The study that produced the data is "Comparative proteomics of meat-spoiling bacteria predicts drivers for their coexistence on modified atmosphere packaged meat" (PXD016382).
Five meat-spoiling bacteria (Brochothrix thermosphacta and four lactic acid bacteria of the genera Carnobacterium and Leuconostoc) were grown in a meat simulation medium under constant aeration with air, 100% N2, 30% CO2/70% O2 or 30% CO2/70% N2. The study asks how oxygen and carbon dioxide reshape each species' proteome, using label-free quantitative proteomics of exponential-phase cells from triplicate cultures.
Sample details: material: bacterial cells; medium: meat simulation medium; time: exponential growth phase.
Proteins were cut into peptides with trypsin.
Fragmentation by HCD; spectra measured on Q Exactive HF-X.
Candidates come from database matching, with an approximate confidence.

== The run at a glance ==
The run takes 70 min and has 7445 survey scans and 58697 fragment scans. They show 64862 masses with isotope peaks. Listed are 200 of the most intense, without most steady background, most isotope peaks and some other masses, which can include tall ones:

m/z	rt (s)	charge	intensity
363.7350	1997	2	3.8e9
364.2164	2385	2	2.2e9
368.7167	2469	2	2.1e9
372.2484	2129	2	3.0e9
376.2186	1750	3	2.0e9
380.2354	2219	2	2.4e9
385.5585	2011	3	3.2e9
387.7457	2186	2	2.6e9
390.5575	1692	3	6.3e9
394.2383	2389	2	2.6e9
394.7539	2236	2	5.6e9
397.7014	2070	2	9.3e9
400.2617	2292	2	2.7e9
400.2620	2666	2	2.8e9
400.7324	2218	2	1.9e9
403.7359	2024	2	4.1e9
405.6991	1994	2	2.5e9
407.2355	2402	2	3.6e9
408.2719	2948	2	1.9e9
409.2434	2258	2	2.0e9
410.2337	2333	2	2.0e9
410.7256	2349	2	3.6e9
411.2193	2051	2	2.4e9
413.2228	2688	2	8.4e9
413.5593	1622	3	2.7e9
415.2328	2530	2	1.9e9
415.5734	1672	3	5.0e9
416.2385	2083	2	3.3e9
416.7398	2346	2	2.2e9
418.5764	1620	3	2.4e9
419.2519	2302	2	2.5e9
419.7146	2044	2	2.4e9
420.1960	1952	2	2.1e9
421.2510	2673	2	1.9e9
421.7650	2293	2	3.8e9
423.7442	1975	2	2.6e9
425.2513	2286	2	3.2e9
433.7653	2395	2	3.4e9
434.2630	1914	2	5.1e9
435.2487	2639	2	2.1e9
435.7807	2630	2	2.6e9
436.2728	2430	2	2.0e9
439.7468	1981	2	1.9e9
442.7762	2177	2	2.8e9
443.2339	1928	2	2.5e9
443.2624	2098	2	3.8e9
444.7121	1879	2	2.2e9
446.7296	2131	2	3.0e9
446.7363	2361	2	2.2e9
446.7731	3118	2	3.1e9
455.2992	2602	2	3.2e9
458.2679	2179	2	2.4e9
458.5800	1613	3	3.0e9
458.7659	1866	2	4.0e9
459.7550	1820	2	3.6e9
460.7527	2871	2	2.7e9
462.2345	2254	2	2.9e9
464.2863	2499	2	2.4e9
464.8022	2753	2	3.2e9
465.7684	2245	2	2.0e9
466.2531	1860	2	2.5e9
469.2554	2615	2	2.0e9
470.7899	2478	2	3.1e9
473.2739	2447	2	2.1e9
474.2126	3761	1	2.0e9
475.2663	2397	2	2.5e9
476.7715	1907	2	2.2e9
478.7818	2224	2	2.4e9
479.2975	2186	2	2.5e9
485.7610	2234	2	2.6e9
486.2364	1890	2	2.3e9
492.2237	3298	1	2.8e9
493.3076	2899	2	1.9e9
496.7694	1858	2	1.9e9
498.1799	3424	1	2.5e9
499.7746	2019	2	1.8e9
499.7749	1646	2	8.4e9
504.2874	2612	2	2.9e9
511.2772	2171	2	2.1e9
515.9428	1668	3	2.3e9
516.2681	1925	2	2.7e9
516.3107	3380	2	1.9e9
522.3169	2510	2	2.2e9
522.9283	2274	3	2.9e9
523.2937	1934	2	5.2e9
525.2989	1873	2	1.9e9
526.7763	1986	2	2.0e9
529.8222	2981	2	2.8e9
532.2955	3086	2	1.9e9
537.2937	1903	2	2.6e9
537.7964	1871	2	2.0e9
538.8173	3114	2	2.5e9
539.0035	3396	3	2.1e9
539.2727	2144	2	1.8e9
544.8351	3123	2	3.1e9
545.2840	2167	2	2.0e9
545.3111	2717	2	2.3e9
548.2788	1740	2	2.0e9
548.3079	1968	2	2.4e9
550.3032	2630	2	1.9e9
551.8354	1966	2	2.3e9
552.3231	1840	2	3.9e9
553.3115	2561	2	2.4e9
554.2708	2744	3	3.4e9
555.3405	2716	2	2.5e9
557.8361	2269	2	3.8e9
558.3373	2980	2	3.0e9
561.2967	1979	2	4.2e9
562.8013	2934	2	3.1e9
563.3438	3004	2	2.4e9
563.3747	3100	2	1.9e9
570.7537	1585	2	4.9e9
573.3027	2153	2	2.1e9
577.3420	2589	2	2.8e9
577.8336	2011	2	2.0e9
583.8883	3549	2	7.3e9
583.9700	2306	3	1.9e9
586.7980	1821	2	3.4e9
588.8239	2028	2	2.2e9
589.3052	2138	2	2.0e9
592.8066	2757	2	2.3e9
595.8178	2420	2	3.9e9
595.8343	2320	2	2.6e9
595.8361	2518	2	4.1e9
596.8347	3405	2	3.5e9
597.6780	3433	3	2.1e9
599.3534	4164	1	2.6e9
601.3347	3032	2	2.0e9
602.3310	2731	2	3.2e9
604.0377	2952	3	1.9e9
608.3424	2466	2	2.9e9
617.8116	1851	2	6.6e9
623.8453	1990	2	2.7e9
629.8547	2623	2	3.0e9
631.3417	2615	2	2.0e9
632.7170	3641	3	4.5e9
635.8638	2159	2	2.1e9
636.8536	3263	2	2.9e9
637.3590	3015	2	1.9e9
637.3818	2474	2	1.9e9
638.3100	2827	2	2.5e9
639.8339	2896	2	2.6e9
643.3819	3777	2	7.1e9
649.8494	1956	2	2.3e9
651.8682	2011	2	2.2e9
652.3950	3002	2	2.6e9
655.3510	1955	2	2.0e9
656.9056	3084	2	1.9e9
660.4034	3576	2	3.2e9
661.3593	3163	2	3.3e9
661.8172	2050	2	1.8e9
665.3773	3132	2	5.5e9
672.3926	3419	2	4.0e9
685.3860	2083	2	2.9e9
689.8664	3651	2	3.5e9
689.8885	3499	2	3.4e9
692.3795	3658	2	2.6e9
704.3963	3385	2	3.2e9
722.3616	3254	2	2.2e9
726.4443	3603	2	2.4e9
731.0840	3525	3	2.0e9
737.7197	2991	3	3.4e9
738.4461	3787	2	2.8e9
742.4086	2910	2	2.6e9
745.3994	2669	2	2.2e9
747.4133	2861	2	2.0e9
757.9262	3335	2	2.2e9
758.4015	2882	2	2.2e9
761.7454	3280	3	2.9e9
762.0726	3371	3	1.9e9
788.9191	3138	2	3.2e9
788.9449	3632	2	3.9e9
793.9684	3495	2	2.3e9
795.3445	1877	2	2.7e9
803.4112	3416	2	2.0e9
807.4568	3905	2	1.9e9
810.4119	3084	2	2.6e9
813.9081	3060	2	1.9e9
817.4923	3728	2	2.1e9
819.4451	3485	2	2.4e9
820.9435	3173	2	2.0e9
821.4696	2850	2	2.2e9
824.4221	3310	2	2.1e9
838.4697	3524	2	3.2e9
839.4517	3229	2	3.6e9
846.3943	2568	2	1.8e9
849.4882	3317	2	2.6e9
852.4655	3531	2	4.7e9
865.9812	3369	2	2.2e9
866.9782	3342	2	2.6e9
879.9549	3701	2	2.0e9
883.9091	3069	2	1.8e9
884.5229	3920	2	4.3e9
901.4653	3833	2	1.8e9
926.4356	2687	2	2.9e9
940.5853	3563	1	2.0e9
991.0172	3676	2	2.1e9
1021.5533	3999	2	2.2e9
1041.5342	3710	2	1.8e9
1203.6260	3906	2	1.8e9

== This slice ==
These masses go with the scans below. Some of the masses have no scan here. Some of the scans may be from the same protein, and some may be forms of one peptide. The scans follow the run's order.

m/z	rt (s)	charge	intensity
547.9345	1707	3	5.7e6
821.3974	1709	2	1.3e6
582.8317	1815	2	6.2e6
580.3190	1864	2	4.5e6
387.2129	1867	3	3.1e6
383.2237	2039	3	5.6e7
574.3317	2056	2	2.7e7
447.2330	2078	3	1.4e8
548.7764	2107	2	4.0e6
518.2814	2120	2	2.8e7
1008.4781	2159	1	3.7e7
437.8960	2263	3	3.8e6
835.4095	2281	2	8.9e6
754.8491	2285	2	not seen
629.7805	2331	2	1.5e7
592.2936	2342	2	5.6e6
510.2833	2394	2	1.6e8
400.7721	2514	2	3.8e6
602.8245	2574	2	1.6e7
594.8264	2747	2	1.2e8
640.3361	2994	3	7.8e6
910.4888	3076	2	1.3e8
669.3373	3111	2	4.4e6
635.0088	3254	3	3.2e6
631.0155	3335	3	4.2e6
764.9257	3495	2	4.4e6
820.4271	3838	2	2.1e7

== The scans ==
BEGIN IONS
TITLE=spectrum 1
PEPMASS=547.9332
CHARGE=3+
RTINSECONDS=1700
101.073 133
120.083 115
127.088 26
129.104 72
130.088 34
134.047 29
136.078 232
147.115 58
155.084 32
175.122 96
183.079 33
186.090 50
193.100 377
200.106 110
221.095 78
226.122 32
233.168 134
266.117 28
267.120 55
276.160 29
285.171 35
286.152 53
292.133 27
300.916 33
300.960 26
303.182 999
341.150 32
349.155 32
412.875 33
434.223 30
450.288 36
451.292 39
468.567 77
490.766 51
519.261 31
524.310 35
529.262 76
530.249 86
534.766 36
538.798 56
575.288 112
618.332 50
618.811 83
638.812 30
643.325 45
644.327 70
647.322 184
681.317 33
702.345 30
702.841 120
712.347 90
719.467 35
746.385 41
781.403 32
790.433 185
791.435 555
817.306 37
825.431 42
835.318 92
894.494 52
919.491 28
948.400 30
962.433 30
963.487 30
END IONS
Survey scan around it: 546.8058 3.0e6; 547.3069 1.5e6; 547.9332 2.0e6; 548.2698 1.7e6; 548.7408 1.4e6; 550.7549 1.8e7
What each peak is:
mz,ion
147.115,y1 +K
276.160,y2 +E
575.288,y5 +GNQ
712.347,y6 +H
825.431,y7 +L
534.766,y9(2+) +NE
618.811,y11(2+) +PA
647.322,y12(2+) +G
221.095,b2 +GY
349.155,b3 +Q
129.104,y1-18
130.088,y1-17
638.812,y12-17(2+)
702.345,y13-18(2+)
702.841,y13-17(2+)
193.100,a2
226.122,internal GPA
101.073,Imm-Q
136.078,Imm-Y
Peptide candidates:
#1 GYQGPANELHGNQEK | 99%

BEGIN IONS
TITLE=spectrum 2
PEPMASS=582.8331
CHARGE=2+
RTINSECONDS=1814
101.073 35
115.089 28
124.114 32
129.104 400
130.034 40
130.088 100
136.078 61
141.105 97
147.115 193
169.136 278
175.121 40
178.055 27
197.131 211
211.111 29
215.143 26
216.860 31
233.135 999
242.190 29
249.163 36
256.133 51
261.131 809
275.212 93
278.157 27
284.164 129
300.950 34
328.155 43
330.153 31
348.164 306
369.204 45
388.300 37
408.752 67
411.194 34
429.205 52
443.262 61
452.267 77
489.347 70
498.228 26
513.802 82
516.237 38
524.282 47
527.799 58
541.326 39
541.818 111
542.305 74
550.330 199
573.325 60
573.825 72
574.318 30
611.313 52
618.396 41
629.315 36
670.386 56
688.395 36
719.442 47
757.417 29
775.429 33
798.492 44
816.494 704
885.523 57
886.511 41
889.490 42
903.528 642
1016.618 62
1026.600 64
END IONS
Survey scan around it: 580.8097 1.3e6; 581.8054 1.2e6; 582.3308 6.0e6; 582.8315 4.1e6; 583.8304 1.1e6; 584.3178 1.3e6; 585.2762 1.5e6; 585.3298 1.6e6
What each peak is:
mz,ion
147.115,y1 +K
275.212,y2 +K
388.300,y3 +L
489.347,y4 +T
618.396,y5 +E
719.442,y6 +T
816.494,y7 +P
408.752,y7(2+)
903.528,y8 +S
452.267,y8(2+)
1016.618,y9 +L
261.131,b2 +M[Oxidation]L
348.164,b3 +S
129.104,y1-18
130.088,y1-17
885.523,y8-18
443.262,y8-18(2+)
197.131,b2-64
284.164,b3-64
330.153,b3-18
611.313,b6-64
233.135,a2
550.330,precursor-64(2+)
573.325,precursor-18(2+)
215.143,internal TL
242.190,internal LK
328.155,internal PTE
429.205,internal PTET
670.386,internal PTETLK
573.825,precursor-18(2+) M+1
Peptide candidates:
#1 M[Oxidation]LSPTETLKK picked at isotope +1 | 99%

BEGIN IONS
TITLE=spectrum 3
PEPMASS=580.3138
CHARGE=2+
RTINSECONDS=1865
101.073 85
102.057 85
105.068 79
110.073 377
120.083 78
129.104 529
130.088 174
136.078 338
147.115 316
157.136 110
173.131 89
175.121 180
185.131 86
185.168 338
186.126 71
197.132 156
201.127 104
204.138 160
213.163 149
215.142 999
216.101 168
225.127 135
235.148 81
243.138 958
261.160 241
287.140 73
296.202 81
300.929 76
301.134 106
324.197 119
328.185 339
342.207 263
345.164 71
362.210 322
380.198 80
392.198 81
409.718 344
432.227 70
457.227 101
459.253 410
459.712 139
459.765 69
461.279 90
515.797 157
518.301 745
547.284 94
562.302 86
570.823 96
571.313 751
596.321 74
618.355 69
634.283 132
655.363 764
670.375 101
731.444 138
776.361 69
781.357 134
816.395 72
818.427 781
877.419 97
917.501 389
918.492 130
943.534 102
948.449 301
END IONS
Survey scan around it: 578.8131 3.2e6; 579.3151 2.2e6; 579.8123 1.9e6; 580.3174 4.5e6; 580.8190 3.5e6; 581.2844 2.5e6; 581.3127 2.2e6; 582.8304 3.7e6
What each peak is:
mz,ion
147.115,y1 +K
204.138,y2 +G
261.160,y3 +G
362.210,y4 +T
461.279,y5 +V
518.301,y6 +G
655.363,y7 +H
328.185,y7(2+)
818.427,y8 +Y
409.718,y8(2+)
917.501,y9 +V
459.253,y9(2+)
515.797,y10(2+) +L
243.138,b2 +EL
342.207,b3 +V
129.104,y1-18
130.088,y1-17
186.126,y2-18
225.127,b2-18
324.197,b3-18
102.057,a1
215.142,a2
571.313,precursor-18(2+)
173.131,internal VT-28
185.168,internal LV-28
201.127,internal VT
213.163,internal LV
216.101,internal TGG
301.134,internal YH
457.227,internal VYHG
110.073,Imm-H
136.078,Imm-Y
Peptide candidates:
#1 ELVYHGVTGGK | 90%

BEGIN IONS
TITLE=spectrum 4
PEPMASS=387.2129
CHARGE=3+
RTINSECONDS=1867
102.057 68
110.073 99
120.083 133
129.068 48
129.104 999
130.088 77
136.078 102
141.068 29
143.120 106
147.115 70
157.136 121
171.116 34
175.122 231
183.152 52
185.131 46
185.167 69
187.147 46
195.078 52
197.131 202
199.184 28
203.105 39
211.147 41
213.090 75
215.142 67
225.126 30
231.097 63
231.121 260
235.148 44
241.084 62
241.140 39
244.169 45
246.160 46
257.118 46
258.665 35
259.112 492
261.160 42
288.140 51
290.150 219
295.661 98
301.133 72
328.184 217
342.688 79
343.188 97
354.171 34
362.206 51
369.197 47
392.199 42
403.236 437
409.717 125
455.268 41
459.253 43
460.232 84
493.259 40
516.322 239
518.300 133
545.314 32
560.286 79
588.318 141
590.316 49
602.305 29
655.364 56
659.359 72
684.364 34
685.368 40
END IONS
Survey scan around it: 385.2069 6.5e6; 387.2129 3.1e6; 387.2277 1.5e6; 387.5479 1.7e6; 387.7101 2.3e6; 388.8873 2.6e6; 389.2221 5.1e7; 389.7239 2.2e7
The same neutral mass as scan 3, in a different charge state and at about the same time. Shared peaks include scan 3's y1, y3, y4, y6, y7, y7(2+), y8(2+) and y9(2+).
What each peak is:
mz,ion
147.115,y1 +K
261.160,y3 +GG
362.206,y4 +T
518.300,y6 +GV
655.364,y7 +H
328.184,y7(2+)
409.717,y8(2+) +Y
459.253,y9(2+) +V
129.104,y1-18
130.088,y1-17
225.126,b2-18
102.057,a1
215.142,a2
110.073,Imm-H
136.078,Imm-Y
Peptide candidates:
#1 ELVYHGVTGGK | 99%

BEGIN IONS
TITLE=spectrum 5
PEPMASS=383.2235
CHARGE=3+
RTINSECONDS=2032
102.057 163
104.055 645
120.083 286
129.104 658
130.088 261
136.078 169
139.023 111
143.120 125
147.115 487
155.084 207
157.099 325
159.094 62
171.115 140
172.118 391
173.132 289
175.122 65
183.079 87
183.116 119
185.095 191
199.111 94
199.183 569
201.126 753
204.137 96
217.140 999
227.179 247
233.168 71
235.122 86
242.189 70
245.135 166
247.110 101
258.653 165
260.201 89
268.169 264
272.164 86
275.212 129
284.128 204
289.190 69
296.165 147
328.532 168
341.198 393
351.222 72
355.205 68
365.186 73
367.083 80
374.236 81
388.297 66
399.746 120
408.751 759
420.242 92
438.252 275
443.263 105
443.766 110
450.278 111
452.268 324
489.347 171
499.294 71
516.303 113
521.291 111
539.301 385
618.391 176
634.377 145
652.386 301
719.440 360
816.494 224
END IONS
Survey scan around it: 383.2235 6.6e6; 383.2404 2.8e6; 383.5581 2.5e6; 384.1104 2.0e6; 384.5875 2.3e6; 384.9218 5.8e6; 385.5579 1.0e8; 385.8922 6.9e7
What each peak is:
mz,ion
147.115,y1 +K
275.212,y2 +K
388.297,y3 +L
489.347,y4 +T
618.391,y5 +E
719.440,y6 +T
816.494,y7 +P
408.751,y7(2+)
452.268,y8(2+) +S
245.135,b2 +ML
129.104,y1-18
130.088,y1-17
351.222,y6-18(2+)
399.746,y7-18(2+)
443.263,y8-18(2+)
217.140,a2
102.057,Imm-E
104.055,Imm-M
443.766,y8-18(2+) M+1
Peptide candidates:
#1 MLSPTETLKK | 99%

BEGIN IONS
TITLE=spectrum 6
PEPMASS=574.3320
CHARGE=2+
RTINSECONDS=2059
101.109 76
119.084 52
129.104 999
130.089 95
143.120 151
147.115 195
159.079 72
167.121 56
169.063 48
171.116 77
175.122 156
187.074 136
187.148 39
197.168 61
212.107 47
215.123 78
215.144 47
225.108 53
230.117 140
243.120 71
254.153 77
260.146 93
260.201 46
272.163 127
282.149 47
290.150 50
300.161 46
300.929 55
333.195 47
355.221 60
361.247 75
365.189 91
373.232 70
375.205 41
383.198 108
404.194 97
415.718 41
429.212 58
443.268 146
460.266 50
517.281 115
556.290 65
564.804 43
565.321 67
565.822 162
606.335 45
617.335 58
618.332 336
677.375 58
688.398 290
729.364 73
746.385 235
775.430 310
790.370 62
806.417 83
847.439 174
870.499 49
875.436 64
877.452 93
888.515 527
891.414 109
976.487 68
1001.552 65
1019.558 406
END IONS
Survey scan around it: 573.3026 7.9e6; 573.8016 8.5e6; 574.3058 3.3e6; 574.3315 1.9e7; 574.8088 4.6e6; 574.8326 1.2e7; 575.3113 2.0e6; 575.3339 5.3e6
What each peak is:
mz,ion
147.115,y1 +K
260.201,y2 +L
361.247,y3 +T
688.398,y6 +PTE
775.430,y7 +S
888.515,y8 +L
1019.558,y9 +M
260.146,b2 +KM
373.232,b3 +L
460.266,b4 +S
1001.552,b9
129.104,y1-18
130.089,y1-17
870.499,y8-18
243.120,b2-17
355.221,b3-18
101.109,a1
565.321,precursor-18(2+)
565.822,precursor-17(2+)
Peptide candidates:
#1 KMLSPTETLK | 99%

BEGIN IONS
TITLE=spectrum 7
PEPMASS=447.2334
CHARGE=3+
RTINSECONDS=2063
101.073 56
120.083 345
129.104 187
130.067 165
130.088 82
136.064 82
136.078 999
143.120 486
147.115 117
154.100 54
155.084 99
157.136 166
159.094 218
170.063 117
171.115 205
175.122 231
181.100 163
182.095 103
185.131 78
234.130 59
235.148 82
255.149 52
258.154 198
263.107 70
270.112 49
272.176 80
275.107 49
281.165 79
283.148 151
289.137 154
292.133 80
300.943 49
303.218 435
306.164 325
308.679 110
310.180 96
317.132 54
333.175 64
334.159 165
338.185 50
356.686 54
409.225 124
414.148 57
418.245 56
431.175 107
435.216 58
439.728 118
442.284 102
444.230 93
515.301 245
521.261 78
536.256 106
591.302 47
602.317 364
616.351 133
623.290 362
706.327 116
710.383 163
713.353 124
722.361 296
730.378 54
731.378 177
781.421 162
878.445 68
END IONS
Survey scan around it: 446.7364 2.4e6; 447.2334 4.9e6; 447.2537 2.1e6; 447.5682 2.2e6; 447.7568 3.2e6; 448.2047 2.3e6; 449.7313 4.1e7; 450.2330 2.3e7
What each peak is:
mz,ion
175.122,y1 +R
303.218,y2 +K
418.245,y3 +D
515.301,y4 +P
258.154,y4(2+)
616.351,y5 +T
308.679,y5(2+)
731.378,y6 +D
878.445,y7 +F
439.728,y7(2+)
521.261,y8(2+) +Y
182.095,b2-18
281.165,b3-18
444.230,b4-18
591.302,b5-18
706.327,b6-18
101.073,a1
120.083,Imm-F
136.078,Imm-Y
Peptide candidates:
#1 QAVYFDTPDKR | 99%

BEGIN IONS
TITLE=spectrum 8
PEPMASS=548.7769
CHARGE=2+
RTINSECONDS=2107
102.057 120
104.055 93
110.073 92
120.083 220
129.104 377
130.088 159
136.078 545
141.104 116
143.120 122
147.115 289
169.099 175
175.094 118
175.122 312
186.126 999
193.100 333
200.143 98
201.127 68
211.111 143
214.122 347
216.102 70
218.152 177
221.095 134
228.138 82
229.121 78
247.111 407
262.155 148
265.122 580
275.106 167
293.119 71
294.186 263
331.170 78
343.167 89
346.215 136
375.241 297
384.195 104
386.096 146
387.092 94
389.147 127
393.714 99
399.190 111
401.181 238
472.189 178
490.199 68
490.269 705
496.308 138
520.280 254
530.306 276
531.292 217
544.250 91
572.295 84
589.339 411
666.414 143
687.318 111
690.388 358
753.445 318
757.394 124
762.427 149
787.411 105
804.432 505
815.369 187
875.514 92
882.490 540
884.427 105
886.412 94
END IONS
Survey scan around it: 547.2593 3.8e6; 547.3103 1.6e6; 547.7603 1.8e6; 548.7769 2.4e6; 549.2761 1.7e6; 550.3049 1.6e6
What each peak is:
mz,ion
175.122,y1 +R
262.155,y2 +S
375.241,y3 +L
490.269,y4 +D
589.339,y5 +V
690.388,y6 +T
804.432,y7 +N
293.119,b2 +EY
787.411,y7-17
393.714,y7-18(2+)
275.106,b2-18
490.199,b4-18
102.057,a1
265.122,a2
136.078,Imm-Y
Peptide candidates:
#1 EYNTVDLSR | 99%

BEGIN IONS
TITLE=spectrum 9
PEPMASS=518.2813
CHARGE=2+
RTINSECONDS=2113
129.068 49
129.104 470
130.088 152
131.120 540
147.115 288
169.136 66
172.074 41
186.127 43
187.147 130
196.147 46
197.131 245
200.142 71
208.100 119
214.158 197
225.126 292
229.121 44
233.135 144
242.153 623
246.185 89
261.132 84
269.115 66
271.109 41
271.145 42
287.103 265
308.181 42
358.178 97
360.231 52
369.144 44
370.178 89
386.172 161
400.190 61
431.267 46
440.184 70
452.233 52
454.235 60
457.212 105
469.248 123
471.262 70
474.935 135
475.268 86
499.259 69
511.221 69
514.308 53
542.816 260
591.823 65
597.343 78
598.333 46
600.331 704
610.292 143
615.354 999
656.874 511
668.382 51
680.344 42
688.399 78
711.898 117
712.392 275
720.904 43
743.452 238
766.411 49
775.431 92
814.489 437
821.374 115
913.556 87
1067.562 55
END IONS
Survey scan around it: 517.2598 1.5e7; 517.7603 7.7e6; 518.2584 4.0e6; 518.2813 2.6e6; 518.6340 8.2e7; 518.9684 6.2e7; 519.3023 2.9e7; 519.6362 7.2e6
Relative to scan 6, this peptide measures about 112.10 Da lighter. Shared peaks include scan 6's y1, y6 and y7. Shifted by that mass: that scan's b3 to 261.132 (b2 here).
What each peak is:
mz,ion
147.115,y1 +K
688.399,y6
775.431,y7 +S
261.132,b2 +M[Oxidation]L
130.088,y1-17
233.135,a2
Peptide candidates:
#1 M[Oxidation]LSPTETLK | 90%

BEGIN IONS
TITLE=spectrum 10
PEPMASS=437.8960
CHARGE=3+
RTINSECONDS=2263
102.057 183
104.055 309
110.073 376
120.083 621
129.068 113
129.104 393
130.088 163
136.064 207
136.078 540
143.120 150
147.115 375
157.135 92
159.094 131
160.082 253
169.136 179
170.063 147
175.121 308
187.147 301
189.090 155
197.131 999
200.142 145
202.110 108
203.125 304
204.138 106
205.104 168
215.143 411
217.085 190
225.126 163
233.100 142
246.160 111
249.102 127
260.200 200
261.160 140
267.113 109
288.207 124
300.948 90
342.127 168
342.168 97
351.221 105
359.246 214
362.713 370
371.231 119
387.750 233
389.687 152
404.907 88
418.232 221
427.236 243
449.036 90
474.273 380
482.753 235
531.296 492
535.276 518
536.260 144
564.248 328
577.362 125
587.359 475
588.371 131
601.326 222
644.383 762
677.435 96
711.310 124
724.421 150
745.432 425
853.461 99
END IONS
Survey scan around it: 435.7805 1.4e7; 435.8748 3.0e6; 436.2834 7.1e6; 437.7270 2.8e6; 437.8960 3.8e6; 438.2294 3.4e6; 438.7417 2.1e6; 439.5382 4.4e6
What each peak is:
mz,ion
175.121,y1 +R
246.160,y2 +A
359.246,y3 +I
474.273,y4 +D
587.359,y5 +L
724.421,y6 +H
362.713,y6(2+)
853.461,y7 +E
427.236,y7(2+)
535.276,y9(2+) +SE
418.232,y7-18(2+)
482.753,y8-18(2+)
225.126,b2-18
102.057,a1
215.143,a2
110.073,Imm-H
Peptide candidates:
#1 ELSEEHLDIAR | 99%

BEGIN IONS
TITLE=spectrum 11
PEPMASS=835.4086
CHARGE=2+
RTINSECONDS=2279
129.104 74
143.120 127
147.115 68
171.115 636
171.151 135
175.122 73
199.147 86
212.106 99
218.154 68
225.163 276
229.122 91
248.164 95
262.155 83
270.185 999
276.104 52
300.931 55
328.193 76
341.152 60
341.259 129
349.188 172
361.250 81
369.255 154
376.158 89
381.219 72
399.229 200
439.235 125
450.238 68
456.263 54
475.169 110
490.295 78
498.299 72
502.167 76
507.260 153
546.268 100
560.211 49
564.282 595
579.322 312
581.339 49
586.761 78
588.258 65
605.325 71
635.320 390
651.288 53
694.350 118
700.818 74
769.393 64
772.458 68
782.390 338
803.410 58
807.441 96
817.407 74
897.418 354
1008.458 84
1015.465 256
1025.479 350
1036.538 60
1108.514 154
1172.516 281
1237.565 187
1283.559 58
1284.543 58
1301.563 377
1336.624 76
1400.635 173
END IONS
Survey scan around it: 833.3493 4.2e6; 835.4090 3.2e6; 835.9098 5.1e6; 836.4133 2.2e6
What each peak is:
mz,ion
175.122,y1 +R
262.155,y2 +S
349.188,y3 +S
450.238,y4 +T
507.260,y5 +G
564.282,y6 +G
635.320,y7 +A
782.390,y8 +F
897.418,y9 +D
1025.479,y10 +Q
1172.516,y11 +M[Oxidation]
586.761,y11(2+)
1301.563,y12 +E
651.288,y12(2+)
1400.635,y13 +V
700.818,y13(2+)
171.115,b2 +VA
270.185,b3 +V
369.255,b4 +V
498.299,b5 +E
546.268,y6-18
1008.458,y10-17
1108.514,y11-64
1237.565,y12-64
1283.559,y12-18
1284.543,y12-17
1336.624,y13-64
581.339,b6-64
143.120,a2
341.259,a4
803.410,precursor-64(2+)
171.151,internal VV-28
199.147,internal VV
229.122,internal VE
276.104,internal M[Oxidation]Q
328.193,internal VVE
376.158,internal VEM[Oxidation]
399.229,internal AVVE
Peptide candidates:
#1 VAVVEM[Oxidation]QDFAGGTSSR | 99%

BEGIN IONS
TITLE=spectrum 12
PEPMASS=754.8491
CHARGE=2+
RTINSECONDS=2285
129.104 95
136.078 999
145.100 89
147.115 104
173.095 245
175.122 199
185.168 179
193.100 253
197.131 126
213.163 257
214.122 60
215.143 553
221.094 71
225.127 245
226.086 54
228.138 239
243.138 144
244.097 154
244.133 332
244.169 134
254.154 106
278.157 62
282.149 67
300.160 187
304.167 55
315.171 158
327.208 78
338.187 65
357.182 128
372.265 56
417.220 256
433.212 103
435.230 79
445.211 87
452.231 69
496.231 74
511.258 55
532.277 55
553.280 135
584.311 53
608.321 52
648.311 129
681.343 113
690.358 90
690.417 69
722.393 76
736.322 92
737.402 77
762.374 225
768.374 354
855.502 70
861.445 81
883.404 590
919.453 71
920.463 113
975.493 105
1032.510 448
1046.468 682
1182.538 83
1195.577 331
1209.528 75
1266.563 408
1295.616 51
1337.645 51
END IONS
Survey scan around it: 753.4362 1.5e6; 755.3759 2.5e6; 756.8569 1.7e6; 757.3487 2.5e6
What each peak is:
mz,ion
175.122,y1 +R
338.187,y2 +Y
452.231,y3 +N
553.280,y4 +T
681.343,y5 +Q
768.374,y6 +S
883.404,y7 +D
1046.468,y8 +Y
1209.528,y9 +Y
1266.563,y10 +G
243.138,b2 +EL
300.160,b3 +G
225.127,b2-18
282.149,b3-18
445.211,b4-18
215.143,a2
193.100,internal GY-28
221.094,internal GY
136.078,Imm-Y
Peptide candidates:
#1 ELGYYDSQTNYR | 99%
Apparently also in the isolation window: TAAAYGNVTEVEER/2 at m/z 755.38, with b2 173.095, b3 244.133, y2 304.167, b4 315.171, y3 433.212, y4 532.277, y6 762.374, y7 861.445, y8 975.493, y9 1032.510, y10 1195.577, y12 1337.645

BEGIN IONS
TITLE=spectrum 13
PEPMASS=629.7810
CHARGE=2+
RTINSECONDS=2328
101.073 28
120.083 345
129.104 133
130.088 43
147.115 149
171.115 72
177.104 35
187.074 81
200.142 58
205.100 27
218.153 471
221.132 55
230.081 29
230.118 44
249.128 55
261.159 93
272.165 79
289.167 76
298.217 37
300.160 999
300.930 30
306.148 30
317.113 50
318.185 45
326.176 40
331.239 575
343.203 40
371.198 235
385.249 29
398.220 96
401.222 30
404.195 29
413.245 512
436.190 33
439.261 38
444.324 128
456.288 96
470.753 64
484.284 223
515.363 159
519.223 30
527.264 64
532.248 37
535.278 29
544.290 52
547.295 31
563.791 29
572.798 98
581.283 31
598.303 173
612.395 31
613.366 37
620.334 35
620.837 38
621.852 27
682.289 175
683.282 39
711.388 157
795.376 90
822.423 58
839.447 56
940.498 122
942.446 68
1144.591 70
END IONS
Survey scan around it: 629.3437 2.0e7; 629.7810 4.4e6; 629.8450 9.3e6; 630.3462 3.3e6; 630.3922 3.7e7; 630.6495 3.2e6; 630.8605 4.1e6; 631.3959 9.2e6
What each peak is:
mz,ion
289.167,y2 +NR
404.195,y3 +D
519.223,y4 +D
682.289,y5 +Y
795.376,y6 +I
942.446,y7 +F
317.113,b3 +SN[Deamidated]N
120.083,Imm-F
Peptide candidates:
#1 SN[Deamidated]NFIYDDNR | 65%
#2 SNN[Deamidated]FIYDDNR | 15%

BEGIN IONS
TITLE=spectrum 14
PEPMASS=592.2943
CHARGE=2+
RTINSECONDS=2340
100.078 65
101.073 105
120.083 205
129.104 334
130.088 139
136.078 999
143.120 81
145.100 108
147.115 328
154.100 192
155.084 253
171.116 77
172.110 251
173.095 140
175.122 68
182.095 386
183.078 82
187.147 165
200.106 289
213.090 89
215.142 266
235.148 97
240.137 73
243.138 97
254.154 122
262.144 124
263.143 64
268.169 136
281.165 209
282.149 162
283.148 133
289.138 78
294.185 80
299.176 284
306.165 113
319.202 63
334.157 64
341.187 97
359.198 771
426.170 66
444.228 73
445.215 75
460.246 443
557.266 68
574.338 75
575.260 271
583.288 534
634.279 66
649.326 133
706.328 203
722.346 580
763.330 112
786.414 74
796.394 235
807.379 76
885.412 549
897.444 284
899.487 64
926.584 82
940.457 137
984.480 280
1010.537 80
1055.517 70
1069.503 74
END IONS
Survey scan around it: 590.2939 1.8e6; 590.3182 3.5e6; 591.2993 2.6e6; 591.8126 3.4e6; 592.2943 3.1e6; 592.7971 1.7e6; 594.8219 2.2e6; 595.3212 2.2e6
Relative to scan 7, the neutral mass is about 156.10 Da lighter. Moved by the same mass: that scan's y2 to 147.115 (y1 here), y3 to 262.144 (y2 here), y4 to 359.198 (y3 here), y5 to 460.246 (y4 here), y7 to 722.346 (y6 here).
What each peak is:
mz,ion
147.115,y1 +K
262.144,y2 +D
359.198,y3 +P
460.246,y4 +T
722.346,y6 +FD
885.412,y7 +Y
984.480,y8 +V
1055.517,y9 +A
200.106,b2 +QA
299.176,b3 +V
129.104,y1-18
130.088,y1-17
341.187,y3-18
557.266,y5-18
182.095,b2-18
183.078,b2-17
281.165,b3-18
282.149,b3-17
444.228,b4-18
445.215,b4-17
706.328,b6-18
807.379,b7-18
101.073,a1
172.110,a2
583.288,precursor-18(2+)
143.120,internal AV-28
171.116,internal AV
213.090,internal PD
235.148,internal VY-28
263.143,internal VY
426.170,internal YFD
120.083,Imm-F
136.078,Imm-Y
Peptide candidates:
#1 QAVYFDTPDK | 99%

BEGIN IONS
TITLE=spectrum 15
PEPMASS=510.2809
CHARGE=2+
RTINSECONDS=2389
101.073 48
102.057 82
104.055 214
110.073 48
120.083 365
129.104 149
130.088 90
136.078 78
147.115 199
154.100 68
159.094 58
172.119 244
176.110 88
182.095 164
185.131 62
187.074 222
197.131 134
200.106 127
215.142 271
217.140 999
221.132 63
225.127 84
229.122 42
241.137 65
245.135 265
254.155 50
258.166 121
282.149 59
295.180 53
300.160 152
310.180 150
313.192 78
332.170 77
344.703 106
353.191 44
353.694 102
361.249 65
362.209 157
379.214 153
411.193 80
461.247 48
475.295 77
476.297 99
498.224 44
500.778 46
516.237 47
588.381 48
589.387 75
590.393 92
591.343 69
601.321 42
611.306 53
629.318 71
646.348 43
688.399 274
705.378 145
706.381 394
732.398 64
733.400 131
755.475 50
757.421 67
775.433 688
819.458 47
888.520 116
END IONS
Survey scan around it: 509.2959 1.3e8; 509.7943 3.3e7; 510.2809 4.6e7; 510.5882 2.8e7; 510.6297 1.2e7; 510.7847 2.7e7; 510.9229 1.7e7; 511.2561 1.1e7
Against scan 9, the neutral mass is about 16.00 Da lighter. Recurring here: that scan's y1, y6 and y7. Moved by the same mass: that scan's b2 to 245.135.
What each peak is:
mz,ion
147.115,y1 +K
361.249,y3 +TL
591.343,y5 +TE
688.399,y6 +P
344.703,y6(2+)
775.433,y7 +S
888.520,y8 +L
245.135,b2 +ML
332.170,b3 +S
129.104,y1-18
130.088,y1-17
757.421,y7-18
379.214,y7-18(2+)
217.140,a2
102.057,Imm-E
104.055,Imm-M
Peptide candidates:
#1 MLSPTETLK | 90%
Apparently also in the isolation window: ELGEIISQK/2 at m/z 508.79, with b3 300.160, y3 362.209, y4 475.295, y5 588.381

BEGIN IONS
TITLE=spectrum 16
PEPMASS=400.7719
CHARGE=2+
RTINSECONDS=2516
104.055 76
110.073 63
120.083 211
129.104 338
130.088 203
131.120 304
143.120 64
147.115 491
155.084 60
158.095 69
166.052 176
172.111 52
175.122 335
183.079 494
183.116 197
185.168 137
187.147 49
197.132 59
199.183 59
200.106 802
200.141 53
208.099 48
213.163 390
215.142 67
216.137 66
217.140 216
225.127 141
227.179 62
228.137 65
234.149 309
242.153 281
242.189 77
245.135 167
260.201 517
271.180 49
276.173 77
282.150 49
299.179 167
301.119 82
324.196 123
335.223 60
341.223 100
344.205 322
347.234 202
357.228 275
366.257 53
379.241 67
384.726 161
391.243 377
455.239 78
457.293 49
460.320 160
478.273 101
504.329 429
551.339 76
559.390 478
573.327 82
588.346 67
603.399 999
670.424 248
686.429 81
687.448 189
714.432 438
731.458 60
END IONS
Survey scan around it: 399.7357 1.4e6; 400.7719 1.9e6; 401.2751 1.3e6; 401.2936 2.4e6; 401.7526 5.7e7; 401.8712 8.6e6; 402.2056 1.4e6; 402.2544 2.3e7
What each peak is:
mz,ion
147.115,y1 +K
234.149,y2 +S
347.234,y3 +L
460.320,y4 +L
559.390,y5 +V
687.448,y6 +Q
242.153,b2 +LQ
341.223,b3 +V
129.104,y1-18
130.088,y1-17
216.137,y2-18
670.424,y6-17
335.223,y6-18(2+)
225.127,b2-17
324.196,b3-17
Peptide candidates:
#1 LQVLLSK | 99%

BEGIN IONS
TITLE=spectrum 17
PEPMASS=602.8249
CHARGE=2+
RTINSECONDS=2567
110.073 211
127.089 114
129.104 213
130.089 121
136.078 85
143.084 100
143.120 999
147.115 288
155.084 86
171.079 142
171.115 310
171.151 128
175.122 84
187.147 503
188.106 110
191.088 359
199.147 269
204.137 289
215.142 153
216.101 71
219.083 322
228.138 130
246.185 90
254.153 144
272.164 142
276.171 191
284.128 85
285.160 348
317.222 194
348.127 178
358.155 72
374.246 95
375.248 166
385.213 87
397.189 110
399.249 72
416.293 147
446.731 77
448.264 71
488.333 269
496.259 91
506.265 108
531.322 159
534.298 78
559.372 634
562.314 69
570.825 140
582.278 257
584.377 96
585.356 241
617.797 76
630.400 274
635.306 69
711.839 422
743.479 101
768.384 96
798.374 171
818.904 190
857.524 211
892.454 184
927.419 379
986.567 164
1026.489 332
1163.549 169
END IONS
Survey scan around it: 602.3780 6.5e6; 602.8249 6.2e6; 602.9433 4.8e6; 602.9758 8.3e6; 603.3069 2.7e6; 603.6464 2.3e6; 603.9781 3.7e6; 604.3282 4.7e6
What each peak is:
mz,ion
147.115,y1 +K
246.185,y2 +V
317.222,y3 +A
416.293,y4 +V
531.322,y5 +D
743.479,y7 +IV
857.524,y8 +N
986.567,y9 +E
219.083,b2 +M[Oxidation]A
348.127,b3 +E
129.104,y1-18
130.089,y1-17
155.084,b2-64
284.128,b3-64
191.088,a2
570.825,precursor-64(2+)
Peptide candidates:
#1 M[Oxidation]AENIVDVAVK | 99%
Apparently also in the isolation window: GITISTAHVEYETETR/3 at m/z 602.98, with b2 171.115, y1 175.122, b3 272.164, y2 276.171, y4 506.265, y5 635.306, y6 798.374, y7 927.419, y8 1026.489, y9 1163.549

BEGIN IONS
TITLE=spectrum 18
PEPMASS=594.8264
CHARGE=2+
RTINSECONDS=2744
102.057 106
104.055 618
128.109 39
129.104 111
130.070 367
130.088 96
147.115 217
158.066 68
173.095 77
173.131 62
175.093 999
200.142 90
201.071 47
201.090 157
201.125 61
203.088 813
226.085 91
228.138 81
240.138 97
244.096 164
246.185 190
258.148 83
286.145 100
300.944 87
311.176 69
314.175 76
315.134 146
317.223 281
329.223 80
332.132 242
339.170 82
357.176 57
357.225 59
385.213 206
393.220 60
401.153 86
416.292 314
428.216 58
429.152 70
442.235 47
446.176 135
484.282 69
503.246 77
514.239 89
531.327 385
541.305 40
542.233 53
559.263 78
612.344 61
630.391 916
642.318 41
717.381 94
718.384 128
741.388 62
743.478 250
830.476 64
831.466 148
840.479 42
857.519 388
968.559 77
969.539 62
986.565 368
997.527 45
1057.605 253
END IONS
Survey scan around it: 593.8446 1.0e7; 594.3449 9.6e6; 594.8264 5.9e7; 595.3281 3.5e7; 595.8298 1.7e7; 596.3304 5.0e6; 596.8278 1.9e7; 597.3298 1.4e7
Against scan 17, this peptide measures about 16.00 Da lighter. Shared peaks include that scan's y1, y2, y3, y4, y5, y7, y8 and y9. Shifted by that mass: scan 17's b2 to 203.088, b3 to 332.132.
What each peak is:
mz,ion
147.115,y1 +K
246.185,y2 +V
317.223,y3 +A
416.292,y4 +V
531.327,y5 +D
630.391,y6 +V
743.478,y7 +I
857.519,y8 +N
986.565,y9 +E
1057.605,y10 +A
203.088,b2 +MA
332.132,b3 +E
446.176,b4 +N
559.263,b5 +I
129.104,y1-18
130.088,y1-17
968.559,y9-18
969.539,y9-17
429.152,b4-17
542.233,b5-17
175.093,a2
173.095,internal AE-28
200.142,internal NI-28
201.090,internal AE
226.085,internal EN-18
228.138,internal NI
244.096,internal EN
286.145,internal DVA
314.175,internal VDV
315.134,internal AEN
385.213,internal VDVA
442.235,internal NIVD
102.057,Imm-E
104.055,Imm-M
Peptide candidates:
#1 MAENIVDVAVK | 99%

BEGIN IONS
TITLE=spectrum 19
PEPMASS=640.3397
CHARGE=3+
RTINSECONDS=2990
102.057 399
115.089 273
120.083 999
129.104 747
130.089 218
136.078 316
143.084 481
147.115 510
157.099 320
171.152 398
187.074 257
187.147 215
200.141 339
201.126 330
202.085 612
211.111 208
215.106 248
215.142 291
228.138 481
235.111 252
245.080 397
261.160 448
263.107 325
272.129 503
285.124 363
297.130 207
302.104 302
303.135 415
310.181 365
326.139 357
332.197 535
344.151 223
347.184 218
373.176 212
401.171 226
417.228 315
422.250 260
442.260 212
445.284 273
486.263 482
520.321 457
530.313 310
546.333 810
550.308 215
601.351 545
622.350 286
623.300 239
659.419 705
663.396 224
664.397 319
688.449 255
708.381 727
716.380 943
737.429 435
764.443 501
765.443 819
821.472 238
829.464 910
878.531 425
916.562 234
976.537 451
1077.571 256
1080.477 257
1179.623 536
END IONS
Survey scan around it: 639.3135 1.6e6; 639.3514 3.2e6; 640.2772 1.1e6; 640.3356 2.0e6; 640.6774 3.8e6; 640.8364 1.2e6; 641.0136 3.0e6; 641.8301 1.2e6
What each peak is:
mz,ion
147.115,y1 +K
261.160,y3 +GG
332.197,y4 +A
445.284,y5 +I
546.333,y6 +T
659.419,y7 +L
916.562,y10 +SGL
373.176,b3 +KDE
486.263,b4 +I
129.104,y1-18
130.089,y1-17
102.057,Imm-E
Peptide candidates:
#1 KDEIW[Oxidation]EGESGLLTIAGGK | 70%

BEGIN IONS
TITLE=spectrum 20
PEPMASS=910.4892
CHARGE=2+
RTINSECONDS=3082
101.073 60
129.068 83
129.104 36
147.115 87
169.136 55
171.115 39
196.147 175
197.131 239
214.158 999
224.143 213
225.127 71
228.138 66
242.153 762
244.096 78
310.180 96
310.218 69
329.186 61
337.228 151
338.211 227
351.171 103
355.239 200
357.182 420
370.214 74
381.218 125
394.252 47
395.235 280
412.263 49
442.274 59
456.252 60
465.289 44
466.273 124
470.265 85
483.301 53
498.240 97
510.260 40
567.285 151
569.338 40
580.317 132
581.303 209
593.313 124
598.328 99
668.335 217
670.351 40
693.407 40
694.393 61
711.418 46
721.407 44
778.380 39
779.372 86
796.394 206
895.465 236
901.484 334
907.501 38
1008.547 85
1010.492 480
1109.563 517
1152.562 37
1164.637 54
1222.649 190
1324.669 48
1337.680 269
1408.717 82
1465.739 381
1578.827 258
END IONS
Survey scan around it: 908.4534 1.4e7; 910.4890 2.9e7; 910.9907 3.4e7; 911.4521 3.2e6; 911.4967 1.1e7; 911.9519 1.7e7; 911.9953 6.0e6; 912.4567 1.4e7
What each peak is:
mz,ion
147.115,y1 +K
310.180,y2 +Y
381.218,y3 +A
510.260,y4 +E
567.285,y5 +G
668.335,y6 +T
796.394,y7 +Q
895.465,y8 +V
1010.492,y9 +D
1109.563,y10 +V
1222.649,y11 +I
1337.680,y12 +D
1408.717,y13 +A
1465.739,y14 +G
1578.827,y15 +I
242.153,b2 +QI
355.239,b3 +I
412.263,b4 +G
483.301,b5 +A
598.328,b6 +D
711.418,b7 +I
129.104,y1-18
778.380,y7-18
779.372,y7-17
224.143,b2-18
225.127,b2-17
337.228,b3-18
338.211,b3-17
394.252,b4-18
395.235,b4-17
465.289,b5-18
466.273,b5-17
580.317,b6-18
581.303,b6-17
693.407,b7-18
694.393,b7-17
907.501,b9-18
101.073,a1
214.158,a2
901.484,precursor-18(2+)
129.068,internal GA
171.115,internal IG
228.138,internal VQ
244.096,internal GAD
329.186,internal VQT
357.182,internal IGAD
Peptide candidates:
#1 QIIGADIVDVQTGEAYK | 99%

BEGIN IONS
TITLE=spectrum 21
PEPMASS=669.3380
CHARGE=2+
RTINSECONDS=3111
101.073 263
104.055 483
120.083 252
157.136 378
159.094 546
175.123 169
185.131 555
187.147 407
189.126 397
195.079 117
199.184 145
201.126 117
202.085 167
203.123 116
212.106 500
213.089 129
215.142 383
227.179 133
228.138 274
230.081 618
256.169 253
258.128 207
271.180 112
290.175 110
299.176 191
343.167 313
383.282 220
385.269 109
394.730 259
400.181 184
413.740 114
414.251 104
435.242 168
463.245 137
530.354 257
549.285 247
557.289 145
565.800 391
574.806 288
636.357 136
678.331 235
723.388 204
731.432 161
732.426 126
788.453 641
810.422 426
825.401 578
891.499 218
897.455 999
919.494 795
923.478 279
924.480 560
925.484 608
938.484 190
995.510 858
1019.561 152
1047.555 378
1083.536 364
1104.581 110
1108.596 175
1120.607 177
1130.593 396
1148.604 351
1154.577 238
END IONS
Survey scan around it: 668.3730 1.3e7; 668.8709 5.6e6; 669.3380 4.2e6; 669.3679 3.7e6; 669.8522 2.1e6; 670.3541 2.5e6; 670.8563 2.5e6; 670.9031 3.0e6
What each peak is:
mz,ion
175.123,y1 +R
435.242,y3 +PY
549.285,y4 +N
678.331,y5 +E
825.401,y6 +F
938.484,y7 +L
995.510,y8 +G
1108.596,y9 +L
230.081,b2 +ND
343.167,b3 +L
202.085,a2
120.083,Imm-F
Peptide candidates:
#1 NDLGLFENPYR | 99%

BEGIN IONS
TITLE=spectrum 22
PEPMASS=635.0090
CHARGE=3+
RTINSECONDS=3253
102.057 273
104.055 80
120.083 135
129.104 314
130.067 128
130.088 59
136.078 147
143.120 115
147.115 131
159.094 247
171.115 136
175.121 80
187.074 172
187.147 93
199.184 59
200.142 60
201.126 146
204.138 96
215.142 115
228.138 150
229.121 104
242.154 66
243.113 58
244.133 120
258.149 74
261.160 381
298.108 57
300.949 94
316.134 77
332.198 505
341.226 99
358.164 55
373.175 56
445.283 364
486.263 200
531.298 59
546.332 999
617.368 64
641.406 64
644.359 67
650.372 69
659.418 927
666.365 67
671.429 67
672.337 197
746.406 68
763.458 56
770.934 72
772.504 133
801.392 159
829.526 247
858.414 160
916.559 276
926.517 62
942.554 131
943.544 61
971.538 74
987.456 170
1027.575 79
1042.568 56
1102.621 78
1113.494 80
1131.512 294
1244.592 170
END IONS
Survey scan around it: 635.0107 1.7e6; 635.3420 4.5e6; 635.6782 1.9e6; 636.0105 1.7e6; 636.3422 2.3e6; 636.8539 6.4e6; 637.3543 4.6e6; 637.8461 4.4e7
What each peak is:
mz,ion
147.115,y1 +K
204.138,y2 +G
261.160,y3 +G
332.198,y4 +A
445.283,y5 +I
546.332,y6 +T
659.418,y7 +L
772.504,y8 +L
829.526,y9 +G
916.559,y10 +S
1102.621,y12 +GE
244.133,b2 +KD
373.175,b3 +E
486.263,b4 +I
801.392,b6 +WE
858.414,b7 +G
987.456,b8 +E
1131.512,b10 +SG
1244.592,b11 +L
129.104,y1-18
130.088,y1-17
641.406,y7-18
1113.494,b10-18
143.120,internal GL-28
171.115,internal GL
187.074,internal EG
187.147,internal LT-28
215.142,internal LT
242.154,internal IAG
258.149,internal SGL
316.134,internal WE
358.164,internal DEI
102.057,Imm-E
159.094,Imm-W
Peptide candidates:
#1 KDEIWEGESGLLTIAGGK | 99%

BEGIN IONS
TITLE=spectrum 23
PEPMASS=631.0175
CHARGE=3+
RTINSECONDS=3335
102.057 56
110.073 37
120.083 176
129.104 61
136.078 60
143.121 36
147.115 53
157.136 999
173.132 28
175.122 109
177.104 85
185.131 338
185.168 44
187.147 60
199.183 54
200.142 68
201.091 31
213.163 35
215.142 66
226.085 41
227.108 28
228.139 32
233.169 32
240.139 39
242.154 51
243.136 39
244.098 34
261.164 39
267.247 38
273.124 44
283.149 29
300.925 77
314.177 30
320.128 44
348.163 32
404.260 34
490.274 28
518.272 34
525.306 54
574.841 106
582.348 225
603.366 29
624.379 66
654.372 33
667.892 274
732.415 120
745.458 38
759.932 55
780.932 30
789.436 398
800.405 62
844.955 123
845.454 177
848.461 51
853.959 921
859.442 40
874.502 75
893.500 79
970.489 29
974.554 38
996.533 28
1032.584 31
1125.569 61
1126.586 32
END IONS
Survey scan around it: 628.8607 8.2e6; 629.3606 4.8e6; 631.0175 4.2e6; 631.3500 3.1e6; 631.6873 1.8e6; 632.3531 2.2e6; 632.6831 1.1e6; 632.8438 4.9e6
What each peak is:
mz,ion
175.122,y1 +R
582.348,y4 +FFI
893.500,y7 +PVD
525.306,y8(2+) +R
574.841,y9(2+) +V
624.379,y10(2+) +V
667.892,y11(2+) +S
732.415,y12(2+) +E
789.436,y13(2+) +N
853.959,y14(2+) +E
185.131,b2 +AI
314.177,b3 +E
1032.584,y8-17
844.955,y14-18(2+)
157.136,a2
215.142,internal IE-28
226.085,internal EN-18
233.169,internal FI-28
243.136,internal IE
244.098,internal EN
261.164,internal FI
102.057,Imm-E
120.083,Imm-F
845.454,y14-18(2+) M+1
Peptide candidates:
#1 AIENESVVRPVDFFIR | 99%

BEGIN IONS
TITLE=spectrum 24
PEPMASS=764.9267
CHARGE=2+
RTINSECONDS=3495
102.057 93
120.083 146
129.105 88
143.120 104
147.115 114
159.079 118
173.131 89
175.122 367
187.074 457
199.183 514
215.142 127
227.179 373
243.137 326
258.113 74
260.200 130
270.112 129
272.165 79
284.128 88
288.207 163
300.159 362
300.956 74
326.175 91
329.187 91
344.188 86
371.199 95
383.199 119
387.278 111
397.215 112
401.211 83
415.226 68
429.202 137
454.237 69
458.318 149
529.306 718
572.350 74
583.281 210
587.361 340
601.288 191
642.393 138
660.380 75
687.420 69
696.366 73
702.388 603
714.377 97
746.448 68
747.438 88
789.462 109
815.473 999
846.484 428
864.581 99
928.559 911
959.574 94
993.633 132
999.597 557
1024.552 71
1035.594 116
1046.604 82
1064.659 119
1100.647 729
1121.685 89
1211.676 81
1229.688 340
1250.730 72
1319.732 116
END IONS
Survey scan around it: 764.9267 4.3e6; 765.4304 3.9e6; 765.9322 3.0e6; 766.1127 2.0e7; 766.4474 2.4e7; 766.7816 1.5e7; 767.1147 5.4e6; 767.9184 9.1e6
What each peak is:
mz,ion
175.122,y1 +R
288.207,y2 +L
387.278,y3 +V
458.318,y4 +A
587.361,y5 +E
702.388,y6 +D
815.473,y7 +L
928.559,y8 +I
999.597,y9 +A
1100.647,y10 +T
1229.688,y11 +E
187.074,b2 +GE
300.159,b3 +I
429.202,b4 +E
601.288,b6 +TA
714.377,b7 +I
1211.676,y11-18
583.281,b6-18
696.366,b7-18
159.079,a2
272.165,a3
401.211,a4
199.183,internal IL-28
215.142,internal EI-28
227.179,internal IL
243.137,internal EI
326.175,internal IET-18
344.188,internal IET
415.226,internal IETA
102.057,Imm-E
Peptide candidates:
#1 GEIETAILDEAVLR | 99%

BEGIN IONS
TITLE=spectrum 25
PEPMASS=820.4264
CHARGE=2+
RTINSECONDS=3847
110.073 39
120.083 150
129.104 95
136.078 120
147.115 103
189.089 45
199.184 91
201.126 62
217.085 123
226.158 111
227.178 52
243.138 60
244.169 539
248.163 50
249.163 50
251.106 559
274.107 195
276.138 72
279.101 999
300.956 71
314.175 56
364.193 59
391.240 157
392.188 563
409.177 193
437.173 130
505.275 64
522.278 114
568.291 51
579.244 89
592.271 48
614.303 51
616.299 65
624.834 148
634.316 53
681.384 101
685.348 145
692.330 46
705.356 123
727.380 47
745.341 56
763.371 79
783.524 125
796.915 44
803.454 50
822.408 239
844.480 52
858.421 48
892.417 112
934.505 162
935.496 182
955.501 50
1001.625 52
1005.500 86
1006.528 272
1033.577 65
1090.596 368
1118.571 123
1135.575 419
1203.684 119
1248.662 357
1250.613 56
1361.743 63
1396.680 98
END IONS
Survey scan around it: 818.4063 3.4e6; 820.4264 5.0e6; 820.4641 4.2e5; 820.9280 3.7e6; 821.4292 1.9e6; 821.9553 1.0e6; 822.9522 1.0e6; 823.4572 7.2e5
What each peak is:
mz,ion
147.115,y1 +K
244.169,y2 +P
391.240,y3 +F
522.278,y4 +M
685.348,y5 +Y
822.408,y6 +H
935.496,y7 +I
1006.528,y8 +A
1135.575,y9 +E
568.291,y9(2+)
1248.662,y10 +I
624.834,y10(2+)
1361.743,y11 +I
681.384,y11(2+)
279.101,b2 +DY
392.188,b3 +I
505.275,b4 +I
634.316,b5 +E
705.356,b6 +A
955.501,b8 +IH
1118.571,b9 +Y
1396.680,b11 +MF
129.104,y1-18
226.158,y2-18
251.106,a2
364.193,a3
199.184,internal II-28
227.178,internal II
243.138,internal IE
314.175,internal IEA
579.244,internal HYMF
110.073,Imm-H
120.083,Imm-F
136.078,Imm-Y
Peptide candidates:
#1 DYIIEAIHYMFPK | 99%

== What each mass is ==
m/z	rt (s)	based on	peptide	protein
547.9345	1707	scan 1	GYQGPANELHGNQEK	beta-glucosidase (A0A291KE00)
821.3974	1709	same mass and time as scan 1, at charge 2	GYQGPANELHGNQEK	beta-glucosidase (A0A291KE00)
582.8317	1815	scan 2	M[Oxidation]LSPTETLKK picked at isotope +1	glpD
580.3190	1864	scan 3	ELVYHGVTGGK	beta-glucosidase (A0A291KE00)
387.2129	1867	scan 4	ELVYHGVTGGK	beta-glucosidase (A0A291KE00)
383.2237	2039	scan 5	MLSPTETLKK	glpD
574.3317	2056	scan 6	KMLSPTETLK	glpD
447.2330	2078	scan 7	QAVYFDTPDKR	glpD
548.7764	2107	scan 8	EYNTVDLSR	beta-glucosidase (A0A291KE00)
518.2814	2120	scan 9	M[Oxidation]LSPTETLK	glpD
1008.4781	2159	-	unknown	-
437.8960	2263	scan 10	ELSEEHLDIAR	beta-glucosidase (A0A291KE00)
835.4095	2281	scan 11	VAVVEM[Oxidation]QDFAGGTSSR	glpD
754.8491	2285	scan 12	ELGYYDSQTNYR	beta-glucosidase (A0A291KE00)
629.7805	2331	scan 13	SN[Deamidated]NFIYDDNR (site uncertain)	glpD
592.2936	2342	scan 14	QAVYFDTPDK	glpD
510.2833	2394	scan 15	MLSPTETLK	glpD
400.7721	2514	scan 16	LQVLLSK	beta-glucosidase (A0A291KE00)
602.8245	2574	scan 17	M[Oxidation]AENIVDVAVK	glpD
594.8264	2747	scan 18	MAENIVDVAVK	glpD
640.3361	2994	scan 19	KDEIW[Oxidation]EGESGLLTIAGGK (uncertain)	glpD, if the peptide is right
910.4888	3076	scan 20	QIIGADIVDVQTGEAYK	glpD
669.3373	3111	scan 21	NDLGLFENPYR	beta-glucosidase (A0A291KE00)
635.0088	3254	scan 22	KDEIWEGESGLLTIAGGK	glpD
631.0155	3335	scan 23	AIENESVVRPVDFFIR	glpD
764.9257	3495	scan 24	GEIETAILDEAVLR	beta-glucosidase (A0A291KE00)
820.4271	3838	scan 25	DYIIEAIHYMFPK	glpD

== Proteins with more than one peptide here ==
- Scans 1, 3, 4, 8, 10, 12, 16, 21 and 24: 8 peptides of beta-glucosidase (CNY62_02925, A0A291KE00). These scans cover residues 7-13, 171-185, 204-212, 276-286, 318-331, 337-347, 355-365 and 683-694 of its 723 residues.
- Scans 2, 5, 6, 7, 9, 11, 13, 14, 15, 17, 18, 20, 22, 23 and 25: 12 peptides of Glycerol-3-phosphate dehydrogenase (glpD, A0A2X0PVG8). These scans cover residues 47-62, 140-150, 196-222, 270-280, 315-327, 359-376, 383-393 and 480-495 of its 550 residues. Scan 19 may belong here too.